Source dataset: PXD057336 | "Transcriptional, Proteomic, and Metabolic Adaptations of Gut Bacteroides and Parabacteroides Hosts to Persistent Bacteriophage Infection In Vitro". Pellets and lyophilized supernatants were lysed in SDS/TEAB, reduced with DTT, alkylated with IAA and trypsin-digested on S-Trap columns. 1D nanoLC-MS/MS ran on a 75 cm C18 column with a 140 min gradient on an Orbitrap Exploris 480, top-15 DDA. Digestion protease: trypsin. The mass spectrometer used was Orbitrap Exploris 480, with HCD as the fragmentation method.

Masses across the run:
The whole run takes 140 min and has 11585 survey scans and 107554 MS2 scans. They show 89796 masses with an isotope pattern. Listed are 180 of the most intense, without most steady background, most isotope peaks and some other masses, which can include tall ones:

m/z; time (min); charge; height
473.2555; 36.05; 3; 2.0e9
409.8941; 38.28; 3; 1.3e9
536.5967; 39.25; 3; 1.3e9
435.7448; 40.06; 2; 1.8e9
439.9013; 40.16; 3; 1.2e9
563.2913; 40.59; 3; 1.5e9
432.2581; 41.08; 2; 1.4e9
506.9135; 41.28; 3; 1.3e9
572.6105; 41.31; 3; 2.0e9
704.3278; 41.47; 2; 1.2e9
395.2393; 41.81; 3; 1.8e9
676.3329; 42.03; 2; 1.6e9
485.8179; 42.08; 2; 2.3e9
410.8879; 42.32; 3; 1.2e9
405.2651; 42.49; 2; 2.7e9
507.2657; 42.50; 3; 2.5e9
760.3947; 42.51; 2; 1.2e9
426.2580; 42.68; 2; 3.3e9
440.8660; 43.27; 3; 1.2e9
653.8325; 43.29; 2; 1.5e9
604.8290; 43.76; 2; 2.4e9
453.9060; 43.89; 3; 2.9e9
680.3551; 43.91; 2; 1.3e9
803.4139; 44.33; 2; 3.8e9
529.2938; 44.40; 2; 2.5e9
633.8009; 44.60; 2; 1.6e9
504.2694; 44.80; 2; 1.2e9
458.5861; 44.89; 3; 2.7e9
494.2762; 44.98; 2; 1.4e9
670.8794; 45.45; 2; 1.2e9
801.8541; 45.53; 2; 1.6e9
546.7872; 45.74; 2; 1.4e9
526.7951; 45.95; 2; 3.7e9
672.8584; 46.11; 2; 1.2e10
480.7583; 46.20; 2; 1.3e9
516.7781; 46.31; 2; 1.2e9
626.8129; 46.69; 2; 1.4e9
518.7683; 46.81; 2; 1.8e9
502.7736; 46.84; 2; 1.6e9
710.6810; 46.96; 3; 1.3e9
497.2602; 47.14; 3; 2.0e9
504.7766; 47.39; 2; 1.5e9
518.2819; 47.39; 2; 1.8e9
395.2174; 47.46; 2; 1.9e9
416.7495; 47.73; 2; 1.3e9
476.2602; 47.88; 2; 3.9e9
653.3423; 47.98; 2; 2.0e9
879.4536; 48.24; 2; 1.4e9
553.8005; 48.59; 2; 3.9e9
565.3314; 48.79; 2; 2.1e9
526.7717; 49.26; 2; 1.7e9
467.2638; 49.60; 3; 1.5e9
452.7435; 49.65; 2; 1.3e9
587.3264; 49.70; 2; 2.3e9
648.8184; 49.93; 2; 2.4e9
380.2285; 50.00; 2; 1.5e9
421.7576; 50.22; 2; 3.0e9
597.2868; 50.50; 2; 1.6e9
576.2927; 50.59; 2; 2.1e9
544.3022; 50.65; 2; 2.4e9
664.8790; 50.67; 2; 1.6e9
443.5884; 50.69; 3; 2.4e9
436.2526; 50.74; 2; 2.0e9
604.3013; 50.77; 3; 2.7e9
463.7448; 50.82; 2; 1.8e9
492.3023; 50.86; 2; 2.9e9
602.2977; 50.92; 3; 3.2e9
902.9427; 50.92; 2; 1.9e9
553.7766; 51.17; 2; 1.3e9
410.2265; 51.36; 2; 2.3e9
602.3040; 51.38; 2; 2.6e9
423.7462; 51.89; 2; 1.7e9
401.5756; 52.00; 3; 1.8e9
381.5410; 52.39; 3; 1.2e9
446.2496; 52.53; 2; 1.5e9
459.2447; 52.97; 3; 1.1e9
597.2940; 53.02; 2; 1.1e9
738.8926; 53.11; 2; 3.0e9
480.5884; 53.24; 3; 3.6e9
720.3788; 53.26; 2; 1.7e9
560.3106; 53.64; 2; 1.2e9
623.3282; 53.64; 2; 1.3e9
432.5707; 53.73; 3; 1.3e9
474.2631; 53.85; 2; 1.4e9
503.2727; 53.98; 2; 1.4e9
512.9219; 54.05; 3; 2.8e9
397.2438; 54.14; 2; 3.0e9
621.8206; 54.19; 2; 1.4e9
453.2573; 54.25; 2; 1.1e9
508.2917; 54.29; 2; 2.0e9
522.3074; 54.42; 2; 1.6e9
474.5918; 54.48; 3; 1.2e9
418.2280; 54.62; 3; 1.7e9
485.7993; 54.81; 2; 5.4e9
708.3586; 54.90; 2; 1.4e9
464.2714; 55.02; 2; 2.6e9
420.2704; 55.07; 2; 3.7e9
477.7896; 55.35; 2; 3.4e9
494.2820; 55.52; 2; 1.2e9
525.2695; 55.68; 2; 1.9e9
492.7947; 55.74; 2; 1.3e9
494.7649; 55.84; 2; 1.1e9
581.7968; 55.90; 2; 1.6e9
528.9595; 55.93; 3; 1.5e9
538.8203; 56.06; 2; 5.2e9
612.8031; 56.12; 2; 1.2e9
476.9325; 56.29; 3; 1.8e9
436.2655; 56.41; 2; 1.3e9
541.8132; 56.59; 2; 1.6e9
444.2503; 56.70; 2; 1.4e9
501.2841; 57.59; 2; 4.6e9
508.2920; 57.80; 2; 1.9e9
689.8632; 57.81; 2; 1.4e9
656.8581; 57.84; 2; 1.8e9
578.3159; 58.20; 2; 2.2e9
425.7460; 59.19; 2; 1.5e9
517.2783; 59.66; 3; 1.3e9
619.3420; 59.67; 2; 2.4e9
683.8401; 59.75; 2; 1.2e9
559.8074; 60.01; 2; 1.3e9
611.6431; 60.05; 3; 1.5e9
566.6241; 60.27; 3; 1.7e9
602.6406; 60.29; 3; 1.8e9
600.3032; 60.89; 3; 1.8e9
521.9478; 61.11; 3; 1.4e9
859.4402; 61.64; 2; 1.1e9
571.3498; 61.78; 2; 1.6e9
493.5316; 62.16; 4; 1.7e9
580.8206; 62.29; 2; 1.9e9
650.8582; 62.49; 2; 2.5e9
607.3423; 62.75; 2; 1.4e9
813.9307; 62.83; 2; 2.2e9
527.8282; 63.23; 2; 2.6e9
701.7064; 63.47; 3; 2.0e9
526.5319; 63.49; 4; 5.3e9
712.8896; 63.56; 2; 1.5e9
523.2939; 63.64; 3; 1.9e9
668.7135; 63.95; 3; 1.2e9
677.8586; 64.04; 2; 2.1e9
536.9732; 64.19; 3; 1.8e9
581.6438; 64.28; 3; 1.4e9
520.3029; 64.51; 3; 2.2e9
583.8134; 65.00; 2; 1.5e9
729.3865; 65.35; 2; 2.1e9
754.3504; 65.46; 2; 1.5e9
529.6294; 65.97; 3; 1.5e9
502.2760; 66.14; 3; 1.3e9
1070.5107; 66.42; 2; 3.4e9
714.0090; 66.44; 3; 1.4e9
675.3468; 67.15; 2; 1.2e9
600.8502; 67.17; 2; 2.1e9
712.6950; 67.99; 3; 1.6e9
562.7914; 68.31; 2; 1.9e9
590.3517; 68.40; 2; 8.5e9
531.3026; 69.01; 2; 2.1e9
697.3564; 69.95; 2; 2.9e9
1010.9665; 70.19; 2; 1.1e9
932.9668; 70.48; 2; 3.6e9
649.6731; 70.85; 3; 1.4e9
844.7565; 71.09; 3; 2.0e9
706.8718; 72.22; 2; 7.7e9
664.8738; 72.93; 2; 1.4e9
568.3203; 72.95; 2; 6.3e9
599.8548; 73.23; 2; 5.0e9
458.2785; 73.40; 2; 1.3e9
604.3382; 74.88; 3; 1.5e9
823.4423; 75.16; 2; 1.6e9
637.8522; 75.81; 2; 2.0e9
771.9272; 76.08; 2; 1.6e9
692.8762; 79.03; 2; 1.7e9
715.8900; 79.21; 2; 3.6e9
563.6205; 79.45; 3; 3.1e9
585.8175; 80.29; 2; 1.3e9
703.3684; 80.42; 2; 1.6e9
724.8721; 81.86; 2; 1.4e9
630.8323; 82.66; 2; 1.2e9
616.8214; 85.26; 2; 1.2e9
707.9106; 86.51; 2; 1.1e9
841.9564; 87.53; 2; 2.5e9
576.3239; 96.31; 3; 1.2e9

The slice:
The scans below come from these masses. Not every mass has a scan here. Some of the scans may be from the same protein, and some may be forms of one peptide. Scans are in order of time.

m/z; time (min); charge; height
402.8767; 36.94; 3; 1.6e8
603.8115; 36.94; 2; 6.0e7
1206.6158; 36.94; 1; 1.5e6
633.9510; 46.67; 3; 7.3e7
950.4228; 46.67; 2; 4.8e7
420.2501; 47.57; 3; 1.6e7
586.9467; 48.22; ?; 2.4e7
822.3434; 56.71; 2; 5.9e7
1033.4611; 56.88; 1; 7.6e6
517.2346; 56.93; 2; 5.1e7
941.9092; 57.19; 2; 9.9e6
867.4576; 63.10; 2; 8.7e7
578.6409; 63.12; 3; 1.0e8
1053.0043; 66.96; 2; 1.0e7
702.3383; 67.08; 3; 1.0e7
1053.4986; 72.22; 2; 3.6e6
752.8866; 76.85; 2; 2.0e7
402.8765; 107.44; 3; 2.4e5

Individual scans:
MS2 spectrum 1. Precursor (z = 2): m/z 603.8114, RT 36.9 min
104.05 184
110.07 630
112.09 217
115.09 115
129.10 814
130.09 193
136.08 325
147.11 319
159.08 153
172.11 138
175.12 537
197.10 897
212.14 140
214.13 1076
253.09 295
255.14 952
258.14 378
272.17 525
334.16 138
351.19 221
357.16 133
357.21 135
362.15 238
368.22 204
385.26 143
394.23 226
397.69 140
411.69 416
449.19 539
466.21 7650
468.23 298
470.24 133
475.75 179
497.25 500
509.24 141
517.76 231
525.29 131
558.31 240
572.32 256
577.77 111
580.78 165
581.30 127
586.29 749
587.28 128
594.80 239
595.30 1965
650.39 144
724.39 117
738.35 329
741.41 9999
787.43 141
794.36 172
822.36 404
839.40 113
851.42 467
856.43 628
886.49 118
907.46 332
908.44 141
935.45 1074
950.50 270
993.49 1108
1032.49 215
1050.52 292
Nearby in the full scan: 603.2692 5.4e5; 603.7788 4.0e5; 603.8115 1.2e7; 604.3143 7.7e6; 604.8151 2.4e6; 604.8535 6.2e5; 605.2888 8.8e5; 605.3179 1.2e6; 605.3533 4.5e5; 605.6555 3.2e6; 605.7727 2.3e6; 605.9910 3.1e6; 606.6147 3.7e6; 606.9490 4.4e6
Top hit: GRHDPC[Carbamidomethyl]VLPR
Conf.: very strong
From: Chorismate synthase (aroC, A0A6N2RBV6, Bacteroides intestinalis)
Peak labels: {"immonium H": 110.07, "immonium R-NH3": 112.09, "y1": 175.12, "b2-NH3": 197.10, "b2": 214.13, "HD internal": 253.09, "y2-NH3": 255.14, "y2": 272.17, "b3-NH3": 334.16, "b3": 351.19, "PC[Carbamidomethyl]V internal": 357.16, "b6 2+": 362.15, "y3": 385.26, "b7 2+": 411.69, "b4-NH3": 449.19, "b4": 466.21, "b8 2+": 468.23, "PC[Carbamidomethyl]VL internal": 470.24, "y8 2+": 497.25, "parent-H2O 2+": 594.80, "parent-NH3 2+": 595.30, "y6": 741.41, "a7": 794.36, "b7": 822.36, "y7": 856.43, "a8": 907.46, "b8": 935.45, "y8": 993.49, "b9": 1032.49}
Probable co-eluting peptide: TGVVLSNKM[Oxidation]DK, charge 2, m/z 604.32; its peaks: y1 147.11, b2 159.08, b3 258.14, b4 357.21, y6 738.35, y7 851.42, y8 950.50

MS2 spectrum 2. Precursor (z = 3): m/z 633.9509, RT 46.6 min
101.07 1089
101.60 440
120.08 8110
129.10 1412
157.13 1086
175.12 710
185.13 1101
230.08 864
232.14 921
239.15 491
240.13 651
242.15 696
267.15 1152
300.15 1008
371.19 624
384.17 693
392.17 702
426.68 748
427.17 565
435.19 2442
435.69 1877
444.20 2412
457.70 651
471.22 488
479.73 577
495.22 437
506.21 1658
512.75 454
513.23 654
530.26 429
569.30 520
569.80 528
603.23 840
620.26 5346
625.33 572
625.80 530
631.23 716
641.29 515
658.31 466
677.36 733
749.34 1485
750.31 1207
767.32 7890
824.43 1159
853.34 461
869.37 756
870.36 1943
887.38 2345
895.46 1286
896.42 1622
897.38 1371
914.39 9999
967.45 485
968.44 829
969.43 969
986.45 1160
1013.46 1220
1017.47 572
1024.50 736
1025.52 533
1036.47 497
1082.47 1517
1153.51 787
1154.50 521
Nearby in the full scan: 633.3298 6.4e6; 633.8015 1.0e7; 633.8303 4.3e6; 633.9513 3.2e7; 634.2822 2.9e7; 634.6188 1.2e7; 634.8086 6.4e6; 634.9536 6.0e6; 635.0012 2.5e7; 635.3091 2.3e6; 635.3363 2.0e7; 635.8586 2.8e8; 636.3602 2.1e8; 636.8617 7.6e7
Top hit: QKGSEQNDVFFNNC[Carbamidomethyl]GR
Conf.: very strong
From: Chorismate synthase (aroC, A0A6N2RBV6, Bacteroides intestinalis)
Peak labels: {"a1": 101.07, "b2-H2O 2+": 120.08, "y1": 175.12, "ND internal": 230.08, "y2": 232.14, "b2-H2O": 239.15, "b2-NH3": 240.13, "y6 2+": 384.17, "y3": 392.17, "b8-H2O 2+": 435.19, "b8-NH3 2+": 435.69, "b8 2+": 444.20, "y7 2+": 457.70, "y4": 506.21, "b5-NH3": 513.23, "b5": 530.26, "y5-NH3": 603.23, "y5": 620.26, "b6-NH3": 641.29, "b6": 658.31, "y6": 767.32, "b8-H2O": 869.37, "b8-NH3": 870.36, "b8": 887.38, "y7": 914.39, "b9-H2O": 968.44, "b9-NH3": 969.43, "b9": 986.45, "y8": 1013.46}
Probable co-eluting peptide: IADAFSNDANTK, charge 2, m/z 633.80; its peaks: b2 185.13, b3 300.15, b4 371.19, y7 749.34, y9 967.45, y10 1082.47, y11 1153.51

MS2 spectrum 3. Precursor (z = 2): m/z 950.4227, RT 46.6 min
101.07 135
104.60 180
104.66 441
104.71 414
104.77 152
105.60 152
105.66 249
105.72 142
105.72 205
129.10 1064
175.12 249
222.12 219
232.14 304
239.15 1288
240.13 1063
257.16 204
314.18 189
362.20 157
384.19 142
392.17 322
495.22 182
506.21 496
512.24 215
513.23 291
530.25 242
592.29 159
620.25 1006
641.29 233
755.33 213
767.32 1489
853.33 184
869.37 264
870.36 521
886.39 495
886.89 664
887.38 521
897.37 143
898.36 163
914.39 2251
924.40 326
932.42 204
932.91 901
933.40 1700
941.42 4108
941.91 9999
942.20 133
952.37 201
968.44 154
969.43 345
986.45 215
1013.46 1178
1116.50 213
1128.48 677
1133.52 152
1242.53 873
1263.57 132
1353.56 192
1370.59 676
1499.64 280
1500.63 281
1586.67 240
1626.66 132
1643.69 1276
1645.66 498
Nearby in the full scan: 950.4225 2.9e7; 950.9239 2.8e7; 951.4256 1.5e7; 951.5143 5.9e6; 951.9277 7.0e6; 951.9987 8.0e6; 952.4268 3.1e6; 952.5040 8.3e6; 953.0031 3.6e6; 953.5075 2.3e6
The same neutral mass as scan 2, at another charge and at about the same time. Recurring here: scan 2's y1, y2, y3, y4, y5, y6, y7 and y8.
Top hit: QKGSEQNDVFFNNC[Carbamidomethyl]GR
Conf.: very strong
From: Chorismate synthase (aroC, A0A6N2RBV6, Bacteroides intestinalis)
Peak labels: {"a1": 101.07, "y1": 175.12, "y2": 232.14, "b2-H2O": 239.15, "b2-NH3": 240.13, "b2": 257.16, "b3": 314.18, "b4-NH3": 384.19, "y3": 392.17, "y4": 506.21, "b5-H2O": 512.24, "b5-NH3": 513.23, "b5": 530.25, "y5": 620.25, "b6-NH3": 641.29, "b7-NH3": 755.33, "y6": 767.32, "b8-H2O": 869.37, "b8-NH3": 870.36, "y15 2+": 886.39, "y15 2+ isotope": 886.89, "b8": 887.38, "y7-NH3": 897.37, "y7-NH3 isotope": 898.36, "y7": 914.39, "parent-H2O 2+": 941.42, "parent-NH3 2+": 941.91, "b9-H2O": 968.44, "b9-NH3": 969.43, "b9": 986.45, "y8": 1013.46, "b10-NH3": 1116.50, "y9": 1128.48, "b10": 1133.52, "y10": 1242.53, "b11-NH3": 1263.57, "y11-NH3": 1353.56, "y11": 1370.59, "y12": 1499.64, "y12 isotope": 1500.63, "y13": 1586.67, "y14-NH3": 1626.66, "y14": 1643.69}

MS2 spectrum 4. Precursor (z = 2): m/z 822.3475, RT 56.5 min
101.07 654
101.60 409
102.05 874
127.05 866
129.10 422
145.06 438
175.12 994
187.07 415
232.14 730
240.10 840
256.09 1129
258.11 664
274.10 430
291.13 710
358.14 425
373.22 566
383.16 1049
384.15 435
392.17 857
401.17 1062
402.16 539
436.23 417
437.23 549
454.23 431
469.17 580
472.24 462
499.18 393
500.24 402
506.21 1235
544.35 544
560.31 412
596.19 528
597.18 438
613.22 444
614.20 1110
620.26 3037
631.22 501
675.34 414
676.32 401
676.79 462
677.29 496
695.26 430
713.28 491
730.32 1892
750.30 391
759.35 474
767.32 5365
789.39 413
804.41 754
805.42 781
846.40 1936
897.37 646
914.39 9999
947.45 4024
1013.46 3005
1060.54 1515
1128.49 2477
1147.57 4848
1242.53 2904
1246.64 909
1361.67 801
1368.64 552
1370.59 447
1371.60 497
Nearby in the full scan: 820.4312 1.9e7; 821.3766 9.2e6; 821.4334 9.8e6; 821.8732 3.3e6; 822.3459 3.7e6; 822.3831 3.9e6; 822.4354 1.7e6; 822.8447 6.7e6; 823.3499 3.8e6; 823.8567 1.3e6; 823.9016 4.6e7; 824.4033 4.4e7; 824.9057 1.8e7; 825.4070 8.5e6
Relative to scan 3, the neutral mass is about 256.15 Da lighter. Recurring here: scan 3's y4, y5, y6, y7, y8, y9, y10 and y11. Shifted by that mass: scan 3's b5 to 274.10 (b3 here).
Top hit: GSEQNDVFFNNC[Carbamidomethyl]GR
Conf.: very strong
From: Chorismate synthase (aroC, A0A6N2RBV6, Bacteroides intestinalis)
Peak labels: {"immonium Q": 101.07, "immonium E": 102.05, "b2-H2O": 127.05, "b2": 145.06, "y1": 175.12, "y2": 232.14, "EQ-H2O internal": 240.10, "b3-H2O": 256.09, "EQ internal": 258.11, "b3": 274.10, "QND internal": 358.14, "b4-H2O": 384.15, "y3": 392.17, "b4": 402.16, "b5-NH3": 499.18, "y4": 506.21, "b6-H2O": 613.22, "b6-NH3": 614.20, "y5": 620.26, "y11-H2O 2+": 676.79, "y11-H2O 2+ isotope": 677.29, "b7-NH3": 713.28, "y6-NH3": 750.30, "y6": 767.32, "y7-NH3": 897.37, "y7": 914.39, "y8": 1013.46, "y9": 1128.49, "y10": 1242.53, "y11": 1370.59, "y11 isotope": 1371.60}

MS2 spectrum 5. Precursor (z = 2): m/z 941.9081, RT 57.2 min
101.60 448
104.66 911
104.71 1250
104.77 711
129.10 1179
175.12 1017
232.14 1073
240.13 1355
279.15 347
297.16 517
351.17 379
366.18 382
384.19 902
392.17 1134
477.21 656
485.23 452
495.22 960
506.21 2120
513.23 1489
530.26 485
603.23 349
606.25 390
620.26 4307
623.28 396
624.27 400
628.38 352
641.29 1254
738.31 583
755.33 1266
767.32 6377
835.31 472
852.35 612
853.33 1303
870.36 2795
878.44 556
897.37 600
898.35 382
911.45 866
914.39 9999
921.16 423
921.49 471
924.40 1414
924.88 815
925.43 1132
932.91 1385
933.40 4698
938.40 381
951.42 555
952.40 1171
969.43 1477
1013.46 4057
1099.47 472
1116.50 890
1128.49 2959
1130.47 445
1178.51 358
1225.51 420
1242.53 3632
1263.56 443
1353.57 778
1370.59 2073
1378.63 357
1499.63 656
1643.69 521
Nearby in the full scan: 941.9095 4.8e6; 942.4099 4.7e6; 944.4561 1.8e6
Compared with scan 3, the neutral mass is about 17.03 Da lighter. Shared peaks include scan 3's y6, y7, y8, y9, y10, y11, y12 and y14. Shifted by that mass: that scan's b2 to 240.13, b3 to 297.16, b5 to 513.23, b8 to 870.36, b9 to 969.43.
Top hit: [Gln->pyro-Glu]-QKGSEQNDVFFNNC[Carbamidomethyl]GR
Conf.: very strong
From: Chorismate synthase (aroC, A0A6N2RBV6, Bacteroides intestinalis)
Peak labels: {"y1": 175.12, "y2": 232.14, "b2": 240.13, "b3-H2O": 279.15, "b3": 297.16, "b4-H2O": 366.18, "b4": 384.19, "y3": 392.17, "a5": 485.23, "b5-H2O": 495.22, "y4": 506.21, "b5": 513.23, "y5-NH3": 603.23, "y5": 620.26, "b6-H2O": 623.28, "b6-NH3": 624.27, "b6": 641.29, "b7-NH3": 738.31, "b7": 755.33, "y6": 767.32, "b8-H2O": 852.35, "b8-NH3": 853.33, "b8": 870.36, "y7-NH3": 897.37, "y7": 914.39, "parent-H2O 2+": 932.91, "parent-NH3 2+": 933.40, "b9-H2O": 951.42, "b9-NH3": 952.40, "b9": 969.43, "y8": 1013.46, "b10-NH3": 1099.47, "b10": 1116.50, "y9": 1128.49, "y10-NH3": 1225.51, "y10": 1242.53, "b11": 1263.56, "y11-NH3": 1353.57, "y11": 1370.59, "y12": 1499.63, "y14": 1643.69}

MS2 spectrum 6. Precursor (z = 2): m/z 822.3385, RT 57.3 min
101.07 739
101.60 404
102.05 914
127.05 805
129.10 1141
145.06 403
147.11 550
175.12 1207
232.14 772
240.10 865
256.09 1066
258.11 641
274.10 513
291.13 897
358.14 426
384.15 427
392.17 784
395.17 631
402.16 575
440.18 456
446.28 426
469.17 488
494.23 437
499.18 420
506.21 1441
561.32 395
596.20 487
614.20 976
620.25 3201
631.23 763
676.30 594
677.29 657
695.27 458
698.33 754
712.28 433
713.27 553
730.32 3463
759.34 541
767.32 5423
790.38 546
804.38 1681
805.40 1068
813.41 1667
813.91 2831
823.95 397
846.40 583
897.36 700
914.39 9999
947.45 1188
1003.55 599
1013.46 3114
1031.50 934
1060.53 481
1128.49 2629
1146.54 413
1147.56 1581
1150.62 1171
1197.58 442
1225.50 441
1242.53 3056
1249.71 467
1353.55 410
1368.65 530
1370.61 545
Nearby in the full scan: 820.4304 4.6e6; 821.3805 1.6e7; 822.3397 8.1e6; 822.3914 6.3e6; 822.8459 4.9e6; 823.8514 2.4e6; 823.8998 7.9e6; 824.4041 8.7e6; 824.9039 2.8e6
The same precursor as scan 4. The peaks in common include that scan's y3, y4, y5, y6, y7, y8, y9 and y10.
Top hit: GSEQNDVFFNNC[Carbamidomethyl]GR
Conf.: strong
From: Chorismate synthase (aroC, A0A6N2RBV6, Bacteroides intestinalis)
Peak labels: {"immonium Q": 101.07, "immonium E": 102.05, "b2-H2O": 127.05, "b2": 145.06, "y1": 175.12, "y2": 232.14, "EQ-H2O internal": 240.10, "b3-H2O": 256.09, "EQ internal": 258.11, "b3": 274.10, "b4-H2O": 384.15, "y3": 392.17, "b4": 402.16, "b5-NH3": 499.18, "y4": 506.21, "b6-NH3": 614.20, "y5": 620.25, "b6": 631.23, "y11-NH3 2+": 677.29, "b7-H2O": 712.28, "b7-NH3": 713.27, "y6": 767.32, "y7-NH3": 897.36, "y7": 914.39, "y8": 1013.46, "y9": 1128.49, "y10-NH3": 1225.50, "y10": 1242.53, "y11-NH3": 1353.55}

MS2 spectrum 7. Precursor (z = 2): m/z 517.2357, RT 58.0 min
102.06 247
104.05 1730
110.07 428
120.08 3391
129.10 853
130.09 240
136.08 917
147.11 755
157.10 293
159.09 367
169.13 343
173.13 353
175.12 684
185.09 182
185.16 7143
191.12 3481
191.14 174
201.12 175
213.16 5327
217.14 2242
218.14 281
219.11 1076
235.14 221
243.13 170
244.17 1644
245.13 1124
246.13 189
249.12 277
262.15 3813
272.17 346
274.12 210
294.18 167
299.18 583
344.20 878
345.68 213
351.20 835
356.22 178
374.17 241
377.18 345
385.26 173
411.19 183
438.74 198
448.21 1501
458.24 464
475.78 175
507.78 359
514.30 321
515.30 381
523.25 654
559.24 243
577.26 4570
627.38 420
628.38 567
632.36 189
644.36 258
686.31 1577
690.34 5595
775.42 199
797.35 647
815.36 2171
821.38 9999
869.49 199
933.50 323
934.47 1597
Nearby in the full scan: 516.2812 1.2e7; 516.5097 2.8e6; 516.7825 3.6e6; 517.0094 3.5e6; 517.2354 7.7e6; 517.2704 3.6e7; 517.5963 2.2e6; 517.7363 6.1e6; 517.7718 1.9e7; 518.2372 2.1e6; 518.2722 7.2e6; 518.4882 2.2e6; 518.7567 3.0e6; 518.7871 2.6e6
Top hit: AFEYGDGFK
Conf.: very strong
From: Chorismate synthase (aroC, A0A6N2RBV6, Bacteroides intestinalis)
Peak labels: {"immonium E": 102.06, "immonium F": 120.08, "y1-H2O": 129.10, "y1-NH3": 130.09, "immonium Y": 136.08, "y1": 147.11, "a2": 191.12, "b2": 219.11, "y2": 294.18, "y3": 351.20, "y4-H2O": 448.21, "y5": 523.25, "y6": 686.31, "y7-H2O": 797.35, "y7": 815.36}
Probable co-eluting peptide: VLMLEADSR, charge 2, m/z 517.27; its peaks: y1 175.12, b2 213.16, y2 262.15, b3 344.20, y3 377.18, y5 577.26, y6 690.34, y7 821.38, y8 934.47

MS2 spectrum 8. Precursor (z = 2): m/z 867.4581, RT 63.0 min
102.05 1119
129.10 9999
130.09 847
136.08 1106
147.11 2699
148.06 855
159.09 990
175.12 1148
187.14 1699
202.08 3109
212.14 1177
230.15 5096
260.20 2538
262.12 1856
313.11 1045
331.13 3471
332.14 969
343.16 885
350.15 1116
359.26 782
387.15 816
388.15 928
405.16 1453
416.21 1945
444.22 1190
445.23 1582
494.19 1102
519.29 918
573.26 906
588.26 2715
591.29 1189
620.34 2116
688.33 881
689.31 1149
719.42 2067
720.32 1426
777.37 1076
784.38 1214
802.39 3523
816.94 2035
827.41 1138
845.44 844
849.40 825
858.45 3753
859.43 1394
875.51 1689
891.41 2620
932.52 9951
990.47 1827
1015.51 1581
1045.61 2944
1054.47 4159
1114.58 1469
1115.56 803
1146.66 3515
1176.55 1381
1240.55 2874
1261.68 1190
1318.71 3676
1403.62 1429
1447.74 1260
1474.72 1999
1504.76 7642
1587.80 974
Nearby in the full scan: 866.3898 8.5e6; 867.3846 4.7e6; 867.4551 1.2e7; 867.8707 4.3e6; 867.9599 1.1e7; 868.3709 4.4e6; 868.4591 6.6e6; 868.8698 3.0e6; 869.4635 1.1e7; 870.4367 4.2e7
Top hit: TKGEGDTIGGVVTC[Carbamidomethyl]VIK
Conf.: very strong
From: Chorismate synthase (aroC, A0A6N2RBV6, Bacteroides intestinalis)
Peak labels: {"immonium E": 102.05, "y1-H2O": 129.10, "y1-NH3": 130.09, "y1": 147.11, "b2-H2O": 212.14, "b2": 230.15, "y2": 260.20, "y3": 359.26, "b4": 416.21, "y4": 519.29, "b6": 588.26, "y5": 620.34, "b14 2+": 688.33, "b7": 689.31, "y6": 719.42, "b8-H2O": 784.38, "b8": 802.39, "y16 2+": 816.94, "parent-H2O 2+": 858.45, "y8": 875.51, "y9": 932.52, "b11": 1015.51, "y10": 1045.61, "b12": 1114.58, "y11": 1146.66, "y12": 1261.68, "y13": 1318.71, "y14": 1447.74, "b15": 1474.72, "y15": 1504.76, "b16": 1587.80}

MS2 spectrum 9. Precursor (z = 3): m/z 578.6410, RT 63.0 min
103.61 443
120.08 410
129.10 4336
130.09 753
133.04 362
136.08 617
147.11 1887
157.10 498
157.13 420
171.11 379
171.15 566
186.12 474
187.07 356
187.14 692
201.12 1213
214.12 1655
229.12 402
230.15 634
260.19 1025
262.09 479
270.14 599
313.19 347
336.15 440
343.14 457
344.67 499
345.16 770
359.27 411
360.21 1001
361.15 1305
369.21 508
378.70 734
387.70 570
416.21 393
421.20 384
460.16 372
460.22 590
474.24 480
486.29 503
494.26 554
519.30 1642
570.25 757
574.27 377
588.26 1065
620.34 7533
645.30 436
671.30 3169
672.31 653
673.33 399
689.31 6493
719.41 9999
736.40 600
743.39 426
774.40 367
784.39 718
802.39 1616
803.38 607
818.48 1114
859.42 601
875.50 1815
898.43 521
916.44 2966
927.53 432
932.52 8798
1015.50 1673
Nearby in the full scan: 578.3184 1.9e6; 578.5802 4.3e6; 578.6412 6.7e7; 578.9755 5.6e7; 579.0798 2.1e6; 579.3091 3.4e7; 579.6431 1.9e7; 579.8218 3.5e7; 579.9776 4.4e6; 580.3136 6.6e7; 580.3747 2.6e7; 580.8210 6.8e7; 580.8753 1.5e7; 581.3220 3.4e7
The same neutral mass as scan 8, in a different charge state and at about the same time. Shared peaks include that scan's y1, y2, y3, y4, y5, y6, y8 and y9.
Top hit: TKGEGDTIGGVVTC[Carbamidomethyl]VIK
Conf.: very strong
From: Chorismate synthase (aroC, A0A6N2RBV6, Bacteroides intestinalis)
Peak labels: {"y1-H2O": 129.10, "y1-NH3": 130.09, "immonium C(cam)": 133.04, "y1": 147.11, "GV internal": 157.10, "IG internal": 171.11, "KG internal": 186.12, "GE internal": 187.07, "VT internal": 201.12, "GGV internal": 214.12, "b2": 230.15, "y2": 260.19, "TC[Carbamidomethyl] internal": 262.09, "b3-NH3": 270.14, "GGVV internal": 313.19, "b7-H2O 2+": 336.15, "VTC[Carbamidomethyl]-H2O internal": 343.14, "b7 2+": 345.16, "y3": 359.27, "y6 2+": 360.21, "VTC[Carbamidomethyl] internal": 361.15, "b4": 416.21, "b9-H2O 2+": 421.20, "VVTC[Carbamidomethyl] internal": 460.22, "TC[Carbamidomethyl]VI internal": 474.24, "y4": 519.30, "b6-H2O": 570.25, "b6": 588.26, "y5": 620.34, "b7-H2O": 671.30, "b7": 689.31, "y6": 719.41, "a8": 774.40, "b8-H2O": 784.39, "b8": 802.39, "y7": 818.48, "b9": 859.42, "y8": 875.50, "b10-H2O": 898.43, "b10": 916.44, "y9": 932.52, "b11": 1015.50}

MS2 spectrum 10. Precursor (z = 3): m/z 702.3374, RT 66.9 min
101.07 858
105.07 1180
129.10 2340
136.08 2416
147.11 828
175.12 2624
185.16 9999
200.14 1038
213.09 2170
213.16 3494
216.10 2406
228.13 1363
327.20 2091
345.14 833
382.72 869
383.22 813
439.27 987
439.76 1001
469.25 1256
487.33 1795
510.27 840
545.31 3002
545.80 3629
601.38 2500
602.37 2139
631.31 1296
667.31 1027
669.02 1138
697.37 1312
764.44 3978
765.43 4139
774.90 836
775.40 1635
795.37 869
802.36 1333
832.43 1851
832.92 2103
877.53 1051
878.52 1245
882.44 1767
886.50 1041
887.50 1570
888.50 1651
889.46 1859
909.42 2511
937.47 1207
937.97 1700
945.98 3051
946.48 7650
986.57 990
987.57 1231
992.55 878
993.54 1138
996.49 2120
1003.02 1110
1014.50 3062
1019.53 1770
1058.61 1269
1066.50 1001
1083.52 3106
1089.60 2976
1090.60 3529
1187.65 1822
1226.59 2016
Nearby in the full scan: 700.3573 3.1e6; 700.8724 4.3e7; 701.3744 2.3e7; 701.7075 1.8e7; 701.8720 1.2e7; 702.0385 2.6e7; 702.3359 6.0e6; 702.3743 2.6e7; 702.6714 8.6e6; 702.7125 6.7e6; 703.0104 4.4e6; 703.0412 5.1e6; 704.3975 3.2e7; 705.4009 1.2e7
Top hit: TNHSGGIQGGISNGQDIFFR
Conf.: strong
From: Chorismate synthase (aroC, A0A6N2RBV6, Bacteroides intestinalis)
Peak labels: {"immonium Q": 101.07, "y1": 175.12, "b2": 216.10, "y3": 469.25, "b7": 667.31, "y5": 697.37, "b8": 795.37, "y7": 882.44, "b10": 909.42, "y8": 996.49, "y9-NH3": 1066.50, "y9": 1083.52}
Probable co-eluting peptide: VINLDKDSEPDIYNAIKR, charge 3, m/z 701.70; its peaks: b2 213.16, b3 327.20, y4 487.33, y5 601.38, y6 764.44, y7 877.53, y8 992.55, y9 1089.60, b11 1226.59

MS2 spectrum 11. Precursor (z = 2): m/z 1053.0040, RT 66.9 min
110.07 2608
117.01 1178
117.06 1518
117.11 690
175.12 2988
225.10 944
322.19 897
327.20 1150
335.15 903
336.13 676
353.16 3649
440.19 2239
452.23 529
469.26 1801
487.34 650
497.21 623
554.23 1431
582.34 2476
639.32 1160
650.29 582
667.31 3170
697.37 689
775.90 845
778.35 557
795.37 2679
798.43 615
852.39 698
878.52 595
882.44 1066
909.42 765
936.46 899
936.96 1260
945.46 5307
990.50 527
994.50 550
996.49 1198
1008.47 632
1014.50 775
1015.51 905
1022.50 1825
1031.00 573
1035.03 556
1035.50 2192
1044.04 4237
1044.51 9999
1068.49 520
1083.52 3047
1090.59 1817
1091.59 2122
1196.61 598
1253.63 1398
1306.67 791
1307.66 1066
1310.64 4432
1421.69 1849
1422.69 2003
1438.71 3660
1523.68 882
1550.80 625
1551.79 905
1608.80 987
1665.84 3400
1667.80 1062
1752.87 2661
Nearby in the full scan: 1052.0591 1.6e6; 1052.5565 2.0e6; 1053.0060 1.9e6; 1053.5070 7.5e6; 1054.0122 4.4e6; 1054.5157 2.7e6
The same neutral mass as scan 10, in a different charge state and at about the same time. The peaks in common include scan 10's b8, b10, y1, y3, y5, y7, y8 and y9.
Top hit: TNHSGGIQGGISNGQDIFFR
Conf.: strong
From: Chorismate synthase (aroC, A0A6N2RBV6, Bacteroides intestinalis)
Peak labels: {"immonium H": 110.07, "y1": 175.12, "HS internal": 225.10, "y2": 322.19, "b3-H2O": 335.15, "b3-NH3": 336.13, "b3": 353.16, "b4": 440.19, "y3-NH3": 452.23, "y3": 469.26, "b5": 497.21, "b6": 554.23, "y4": 582.34, "a7": 639.32, "b7-NH3": 650.29, "b7": 667.31, "y5": 697.37, "b8-NH3": 778.35, "b8": 795.37, "b9": 852.39, "y7": 882.44, "b10": 909.42, "y18-H2O 2+": 936.46, "y18-NH3 2+": 936.96, "y18 2+": 945.46, "a11": 994.50, "y8": 996.49, "b11": 1022.50, "y9": 1083.52, "y10": 1196.61, "y11": 1253.63, "y12": 1310.64, "y13-NH3": 1421.69, "y13-NH3 isotope": 1422.69, "y13": 1438.71, "b16": 1523.68, "y14": 1551.79, "y15": 1608.80, "y16": 1665.84, "y17": 1752.87}

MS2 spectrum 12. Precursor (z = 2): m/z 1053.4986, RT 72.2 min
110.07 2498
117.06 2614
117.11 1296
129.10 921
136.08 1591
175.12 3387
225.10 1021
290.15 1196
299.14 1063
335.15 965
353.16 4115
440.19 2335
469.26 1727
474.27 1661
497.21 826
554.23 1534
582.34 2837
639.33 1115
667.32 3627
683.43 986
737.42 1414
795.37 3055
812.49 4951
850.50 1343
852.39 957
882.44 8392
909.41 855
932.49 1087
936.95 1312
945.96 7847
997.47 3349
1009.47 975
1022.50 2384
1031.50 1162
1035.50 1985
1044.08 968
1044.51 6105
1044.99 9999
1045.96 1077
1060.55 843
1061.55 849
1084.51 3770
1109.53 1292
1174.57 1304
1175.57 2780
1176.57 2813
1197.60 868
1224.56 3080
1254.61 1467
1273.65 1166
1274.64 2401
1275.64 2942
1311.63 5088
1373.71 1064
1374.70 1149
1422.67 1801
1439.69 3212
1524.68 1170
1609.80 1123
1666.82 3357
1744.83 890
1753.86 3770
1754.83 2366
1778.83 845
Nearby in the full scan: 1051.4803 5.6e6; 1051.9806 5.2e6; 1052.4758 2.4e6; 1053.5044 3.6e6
Compared with scan 11, the neutral mass is about 0.99 Da heavier. Recurring here: scan 11's b8, b9, b10, b11, y1, y3, y4 and y7. Shifted by that mass: that scan's b16 to 1524.68, y8 to 997.47, y9 to 1084.51, y10 to 1197.60, y11 to 1254.61.
Top hit: TNHSGGIQGGISN[Deamidated]GQDIFFR
Conf.: very strong
From: Chorismate synthase (aroC, A0A6N2RBV6, Bacteroides intestinalis)
Peak labels: {"immonium H": 110.07, "y1": 175.12, "HS internal": 225.10, "b3-H2O": 335.15, "b3": 353.16, "b4": 440.19, "y3": 469.26, "b5": 497.21, "b6": 554.23, "y4": 582.34, "b7": 667.32, "b8": 795.37, "b9": 852.39, "y7": 882.44, "b10": 909.41, "y18-H2O 2+": 936.95, "y18 2+": 945.96, "y8": 997.47, "b11": 1022.50, "parent-NH3 2+": 1044.99, "y9": 1084.51, "b12": 1109.53, "y10": 1197.60, "b13": 1224.56, "y11": 1254.61, "y12": 1311.63, "y13-NH3": 1422.67, "y13": 1439.69, "b16": 1524.68, "y15": 1609.80, "y16": 1666.82, "y17": 1753.86}

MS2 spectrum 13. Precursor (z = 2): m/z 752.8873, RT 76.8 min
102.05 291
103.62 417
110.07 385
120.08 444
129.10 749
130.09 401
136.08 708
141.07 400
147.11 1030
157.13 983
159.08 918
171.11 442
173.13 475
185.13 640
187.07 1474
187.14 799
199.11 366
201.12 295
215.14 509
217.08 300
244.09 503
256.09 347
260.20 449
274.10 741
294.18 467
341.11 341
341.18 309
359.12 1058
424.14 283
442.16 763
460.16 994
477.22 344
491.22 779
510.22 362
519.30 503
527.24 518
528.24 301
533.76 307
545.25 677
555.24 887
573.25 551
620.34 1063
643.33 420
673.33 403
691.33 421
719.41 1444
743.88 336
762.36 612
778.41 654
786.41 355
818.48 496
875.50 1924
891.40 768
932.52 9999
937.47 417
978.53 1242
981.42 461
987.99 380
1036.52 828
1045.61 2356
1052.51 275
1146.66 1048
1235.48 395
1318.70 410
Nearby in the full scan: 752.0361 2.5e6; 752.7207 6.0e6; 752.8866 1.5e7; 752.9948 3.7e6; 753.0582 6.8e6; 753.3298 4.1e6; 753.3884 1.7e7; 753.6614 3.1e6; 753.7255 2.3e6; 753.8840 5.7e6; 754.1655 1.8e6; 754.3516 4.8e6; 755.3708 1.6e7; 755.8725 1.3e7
Against scan 9, the neutral mass is about 229.14 Da lighter. The peaks in common include that scan's y1, y2, y4, y5, y6, y7, y8 and y9. Shifted by that mass: scan 9's b4 to 187.07 (b2 here), b6 to 359.12 (b4 here), b7 to 460.16 (b5 here), b8 to 573.25 (b6 here).
Top hit: GEGDTIGGVVTC[Carbamidomethyl]VIK
Conf.: very strong
From: Chorismate synthase (aroC, A0A6N2RBV6, Bacteroides intestinalis)
Peak labels: {"immonium E": 102.05, "y1-H2O": 129.10, "y1-NH3": 130.09, "y1": 147.11, "a2": 159.08, "IG internal": 171.11, "VT-CO internal": 173.13, "b2": 187.07, "TI-CO internal": 187.14, "VT internal": 201.12, "TI internal": 215.14, "DT internal": 217.08, "b3": 244.09, "GDT-H2O internal": 256.09, "y2": 260.20, "GDT internal": 274.10, "b4-H2O": 341.11, "b4": 359.12, "b5-H2O": 442.16, "b5": 460.16, "y4": 519.30, "a6": 545.25, "b6-H2O": 555.24, "b6": 573.25, "y5": 620.34, "y6": 719.41, "parent-H2O 2+": 743.88, "y7": 818.48, "y8": 875.50, "y9": 932.52, "y10": 1045.61, "y11": 1146.66, "y13": 1318.70}

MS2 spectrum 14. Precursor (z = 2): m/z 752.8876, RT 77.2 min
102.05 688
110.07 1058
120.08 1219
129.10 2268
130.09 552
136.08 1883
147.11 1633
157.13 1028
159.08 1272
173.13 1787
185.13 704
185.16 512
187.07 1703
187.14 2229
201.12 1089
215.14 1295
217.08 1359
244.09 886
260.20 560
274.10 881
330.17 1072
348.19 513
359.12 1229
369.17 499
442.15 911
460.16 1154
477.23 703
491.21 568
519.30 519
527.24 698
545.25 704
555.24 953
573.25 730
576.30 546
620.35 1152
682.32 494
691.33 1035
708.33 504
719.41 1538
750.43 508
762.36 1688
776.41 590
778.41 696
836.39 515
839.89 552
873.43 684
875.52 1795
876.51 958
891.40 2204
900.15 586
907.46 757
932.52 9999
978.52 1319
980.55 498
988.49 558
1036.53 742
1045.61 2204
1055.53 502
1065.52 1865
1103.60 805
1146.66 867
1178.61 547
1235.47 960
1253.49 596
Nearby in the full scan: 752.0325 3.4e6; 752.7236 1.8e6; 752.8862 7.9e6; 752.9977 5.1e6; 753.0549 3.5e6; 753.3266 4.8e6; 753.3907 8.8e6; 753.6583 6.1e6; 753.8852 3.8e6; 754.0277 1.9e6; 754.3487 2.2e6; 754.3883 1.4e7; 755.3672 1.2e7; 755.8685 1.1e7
Same precursor as scan 13 and at about the same time. The peaks in common include scan 13's y1, y2, y4, y5, y6, y9, y10 and y11.
Top hit: GEGDTIGGVVTC[Carbamidomethyl]VIK
Conf.: very strong
From: Chorismate synthase (aroC, A0A6N2RBV6, Bacteroides intestinalis)
Peak labels: {"immonium E": 102.05, "y1-H2O": 129.10, "y1-NH3": 130.09, "y1": 147.11, "a2": 159.08, "VT-CO internal": 173.13, "b2": 187.07, "TI-CO internal": 187.14, "VT internal": 201.12, "TI internal": 215.14, "DT internal": 217.08, "b3": 244.09, "y2": 260.20, "GDT internal": 274.10, "DTI internal": 330.17, "b4": 359.12, "b5-H2O": 442.15, "b5": 460.16, "y4": 519.30, "a6": 545.25, "b6-H2O": 555.24, "b6": 573.25, "y5": 620.35, "y6": 719.41, "y9": 932.52, "y10": 1045.61, "y11": 1146.66}
Probable co-eluting peptide: YDTMHGQFDGTIEADVENSK, charge 3, m/z 752.99; its peaks: y3 348.19, y4 477.23, y5 576.30, y6 691.33, y7 762.36, y8 891.40, b11 1253.49

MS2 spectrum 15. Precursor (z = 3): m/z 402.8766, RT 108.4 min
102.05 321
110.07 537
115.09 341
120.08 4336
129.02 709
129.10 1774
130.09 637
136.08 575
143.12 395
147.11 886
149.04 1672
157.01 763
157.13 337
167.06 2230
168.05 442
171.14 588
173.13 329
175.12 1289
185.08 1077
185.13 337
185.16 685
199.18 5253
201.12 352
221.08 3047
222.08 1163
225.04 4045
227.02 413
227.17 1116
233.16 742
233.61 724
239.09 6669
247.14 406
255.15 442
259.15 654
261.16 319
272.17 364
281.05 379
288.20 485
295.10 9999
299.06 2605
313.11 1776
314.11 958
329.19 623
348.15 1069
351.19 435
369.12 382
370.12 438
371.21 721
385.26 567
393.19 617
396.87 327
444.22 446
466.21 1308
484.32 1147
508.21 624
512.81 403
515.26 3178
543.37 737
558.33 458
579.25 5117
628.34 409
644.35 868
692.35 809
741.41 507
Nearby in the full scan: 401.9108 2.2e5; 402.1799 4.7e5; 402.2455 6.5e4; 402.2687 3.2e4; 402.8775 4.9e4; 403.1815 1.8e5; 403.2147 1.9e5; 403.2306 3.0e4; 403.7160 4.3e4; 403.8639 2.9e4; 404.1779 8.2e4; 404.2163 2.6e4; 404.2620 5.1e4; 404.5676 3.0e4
Same neutral mass as scan 1, at another charge, but 71 min later. The peaks in common include scan 1's b3, b4, y1, y2, y3 and y6.
Top hit: GRHDPC[Carbamidomethyl]VLPR
Conf.: strong
From: Chorismate synthase (aroC, A0A6N2RBV6, Bacteroides intestinalis)
Peak labels: {"immonium H": 110.07, "y1": 175.12, "b4 2+": 233.61, "y2-NH3": 255.15, "y2": 272.17, "b3": 351.19, "y6 2+": 371.21, "y3": 385.26, "parent-H2O 3+": 396.87, "b4": 466.21, "y4": 484.32, "y5": 644.35, "y6": 741.41}

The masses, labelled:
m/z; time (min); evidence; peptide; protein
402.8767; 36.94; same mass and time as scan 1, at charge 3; GRHDPC[Carbamidomethyl]VLPR; aroC
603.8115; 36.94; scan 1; GRHDPC[Carbamidomethyl]VLPR; aroC
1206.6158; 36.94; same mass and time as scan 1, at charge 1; GRHDPC[Carbamidomethyl]VLPR; aroC
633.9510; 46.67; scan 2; QKGSEQNDVFFNNC[Carbamidomethyl]GR; aroC
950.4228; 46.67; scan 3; QKGSEQNDVFFNNC[Carbamidomethyl]GR; aroC
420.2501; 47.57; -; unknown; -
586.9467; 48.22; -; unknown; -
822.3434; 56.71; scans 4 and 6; GSEQNDVFFNNC[Carbamidomethyl]GR; aroC
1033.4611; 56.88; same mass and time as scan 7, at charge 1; AFEYGDGFK; aroC
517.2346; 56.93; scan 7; AFEYGDGFK; aroC
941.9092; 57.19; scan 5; [Gln->pyro-Glu]-QKGSEQNDVFFNNC[Carbamidomethyl]GR; aroC
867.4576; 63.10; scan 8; TKGEGDTIGGVVTC[Carbamidomethyl]VIK; aroC
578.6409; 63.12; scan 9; TKGEGDTIGGVVTC[Carbamidomethyl]VIK; aroC
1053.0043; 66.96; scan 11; TNHSGGIQGGISNGQDIFFR; aroC
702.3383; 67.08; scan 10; TNHSGGIQGGISNGQDIFFR; aroC
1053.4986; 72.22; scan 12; TNHSGGIQGGISN[Deamidated]GQDIFFR; aroC
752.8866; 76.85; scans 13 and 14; GEGDTIGGVVTC[Carbamidomethyl]VIK; aroC
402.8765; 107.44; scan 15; GRHDPC[Carbamidomethyl]VLPR; aroC

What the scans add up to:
- Scans 1, 2, 3, 4, 5, 6, 7, 8, 9, 10, 11, 12, 13, 14 and 15: 7 peptides of Chorismate synthase (aroC, A0A6N2RBV6, Bacteroides intestinalis). These scans cover residues 198-214, 244-252, 256-271, 276-295 and 324-333 of its 358 residues.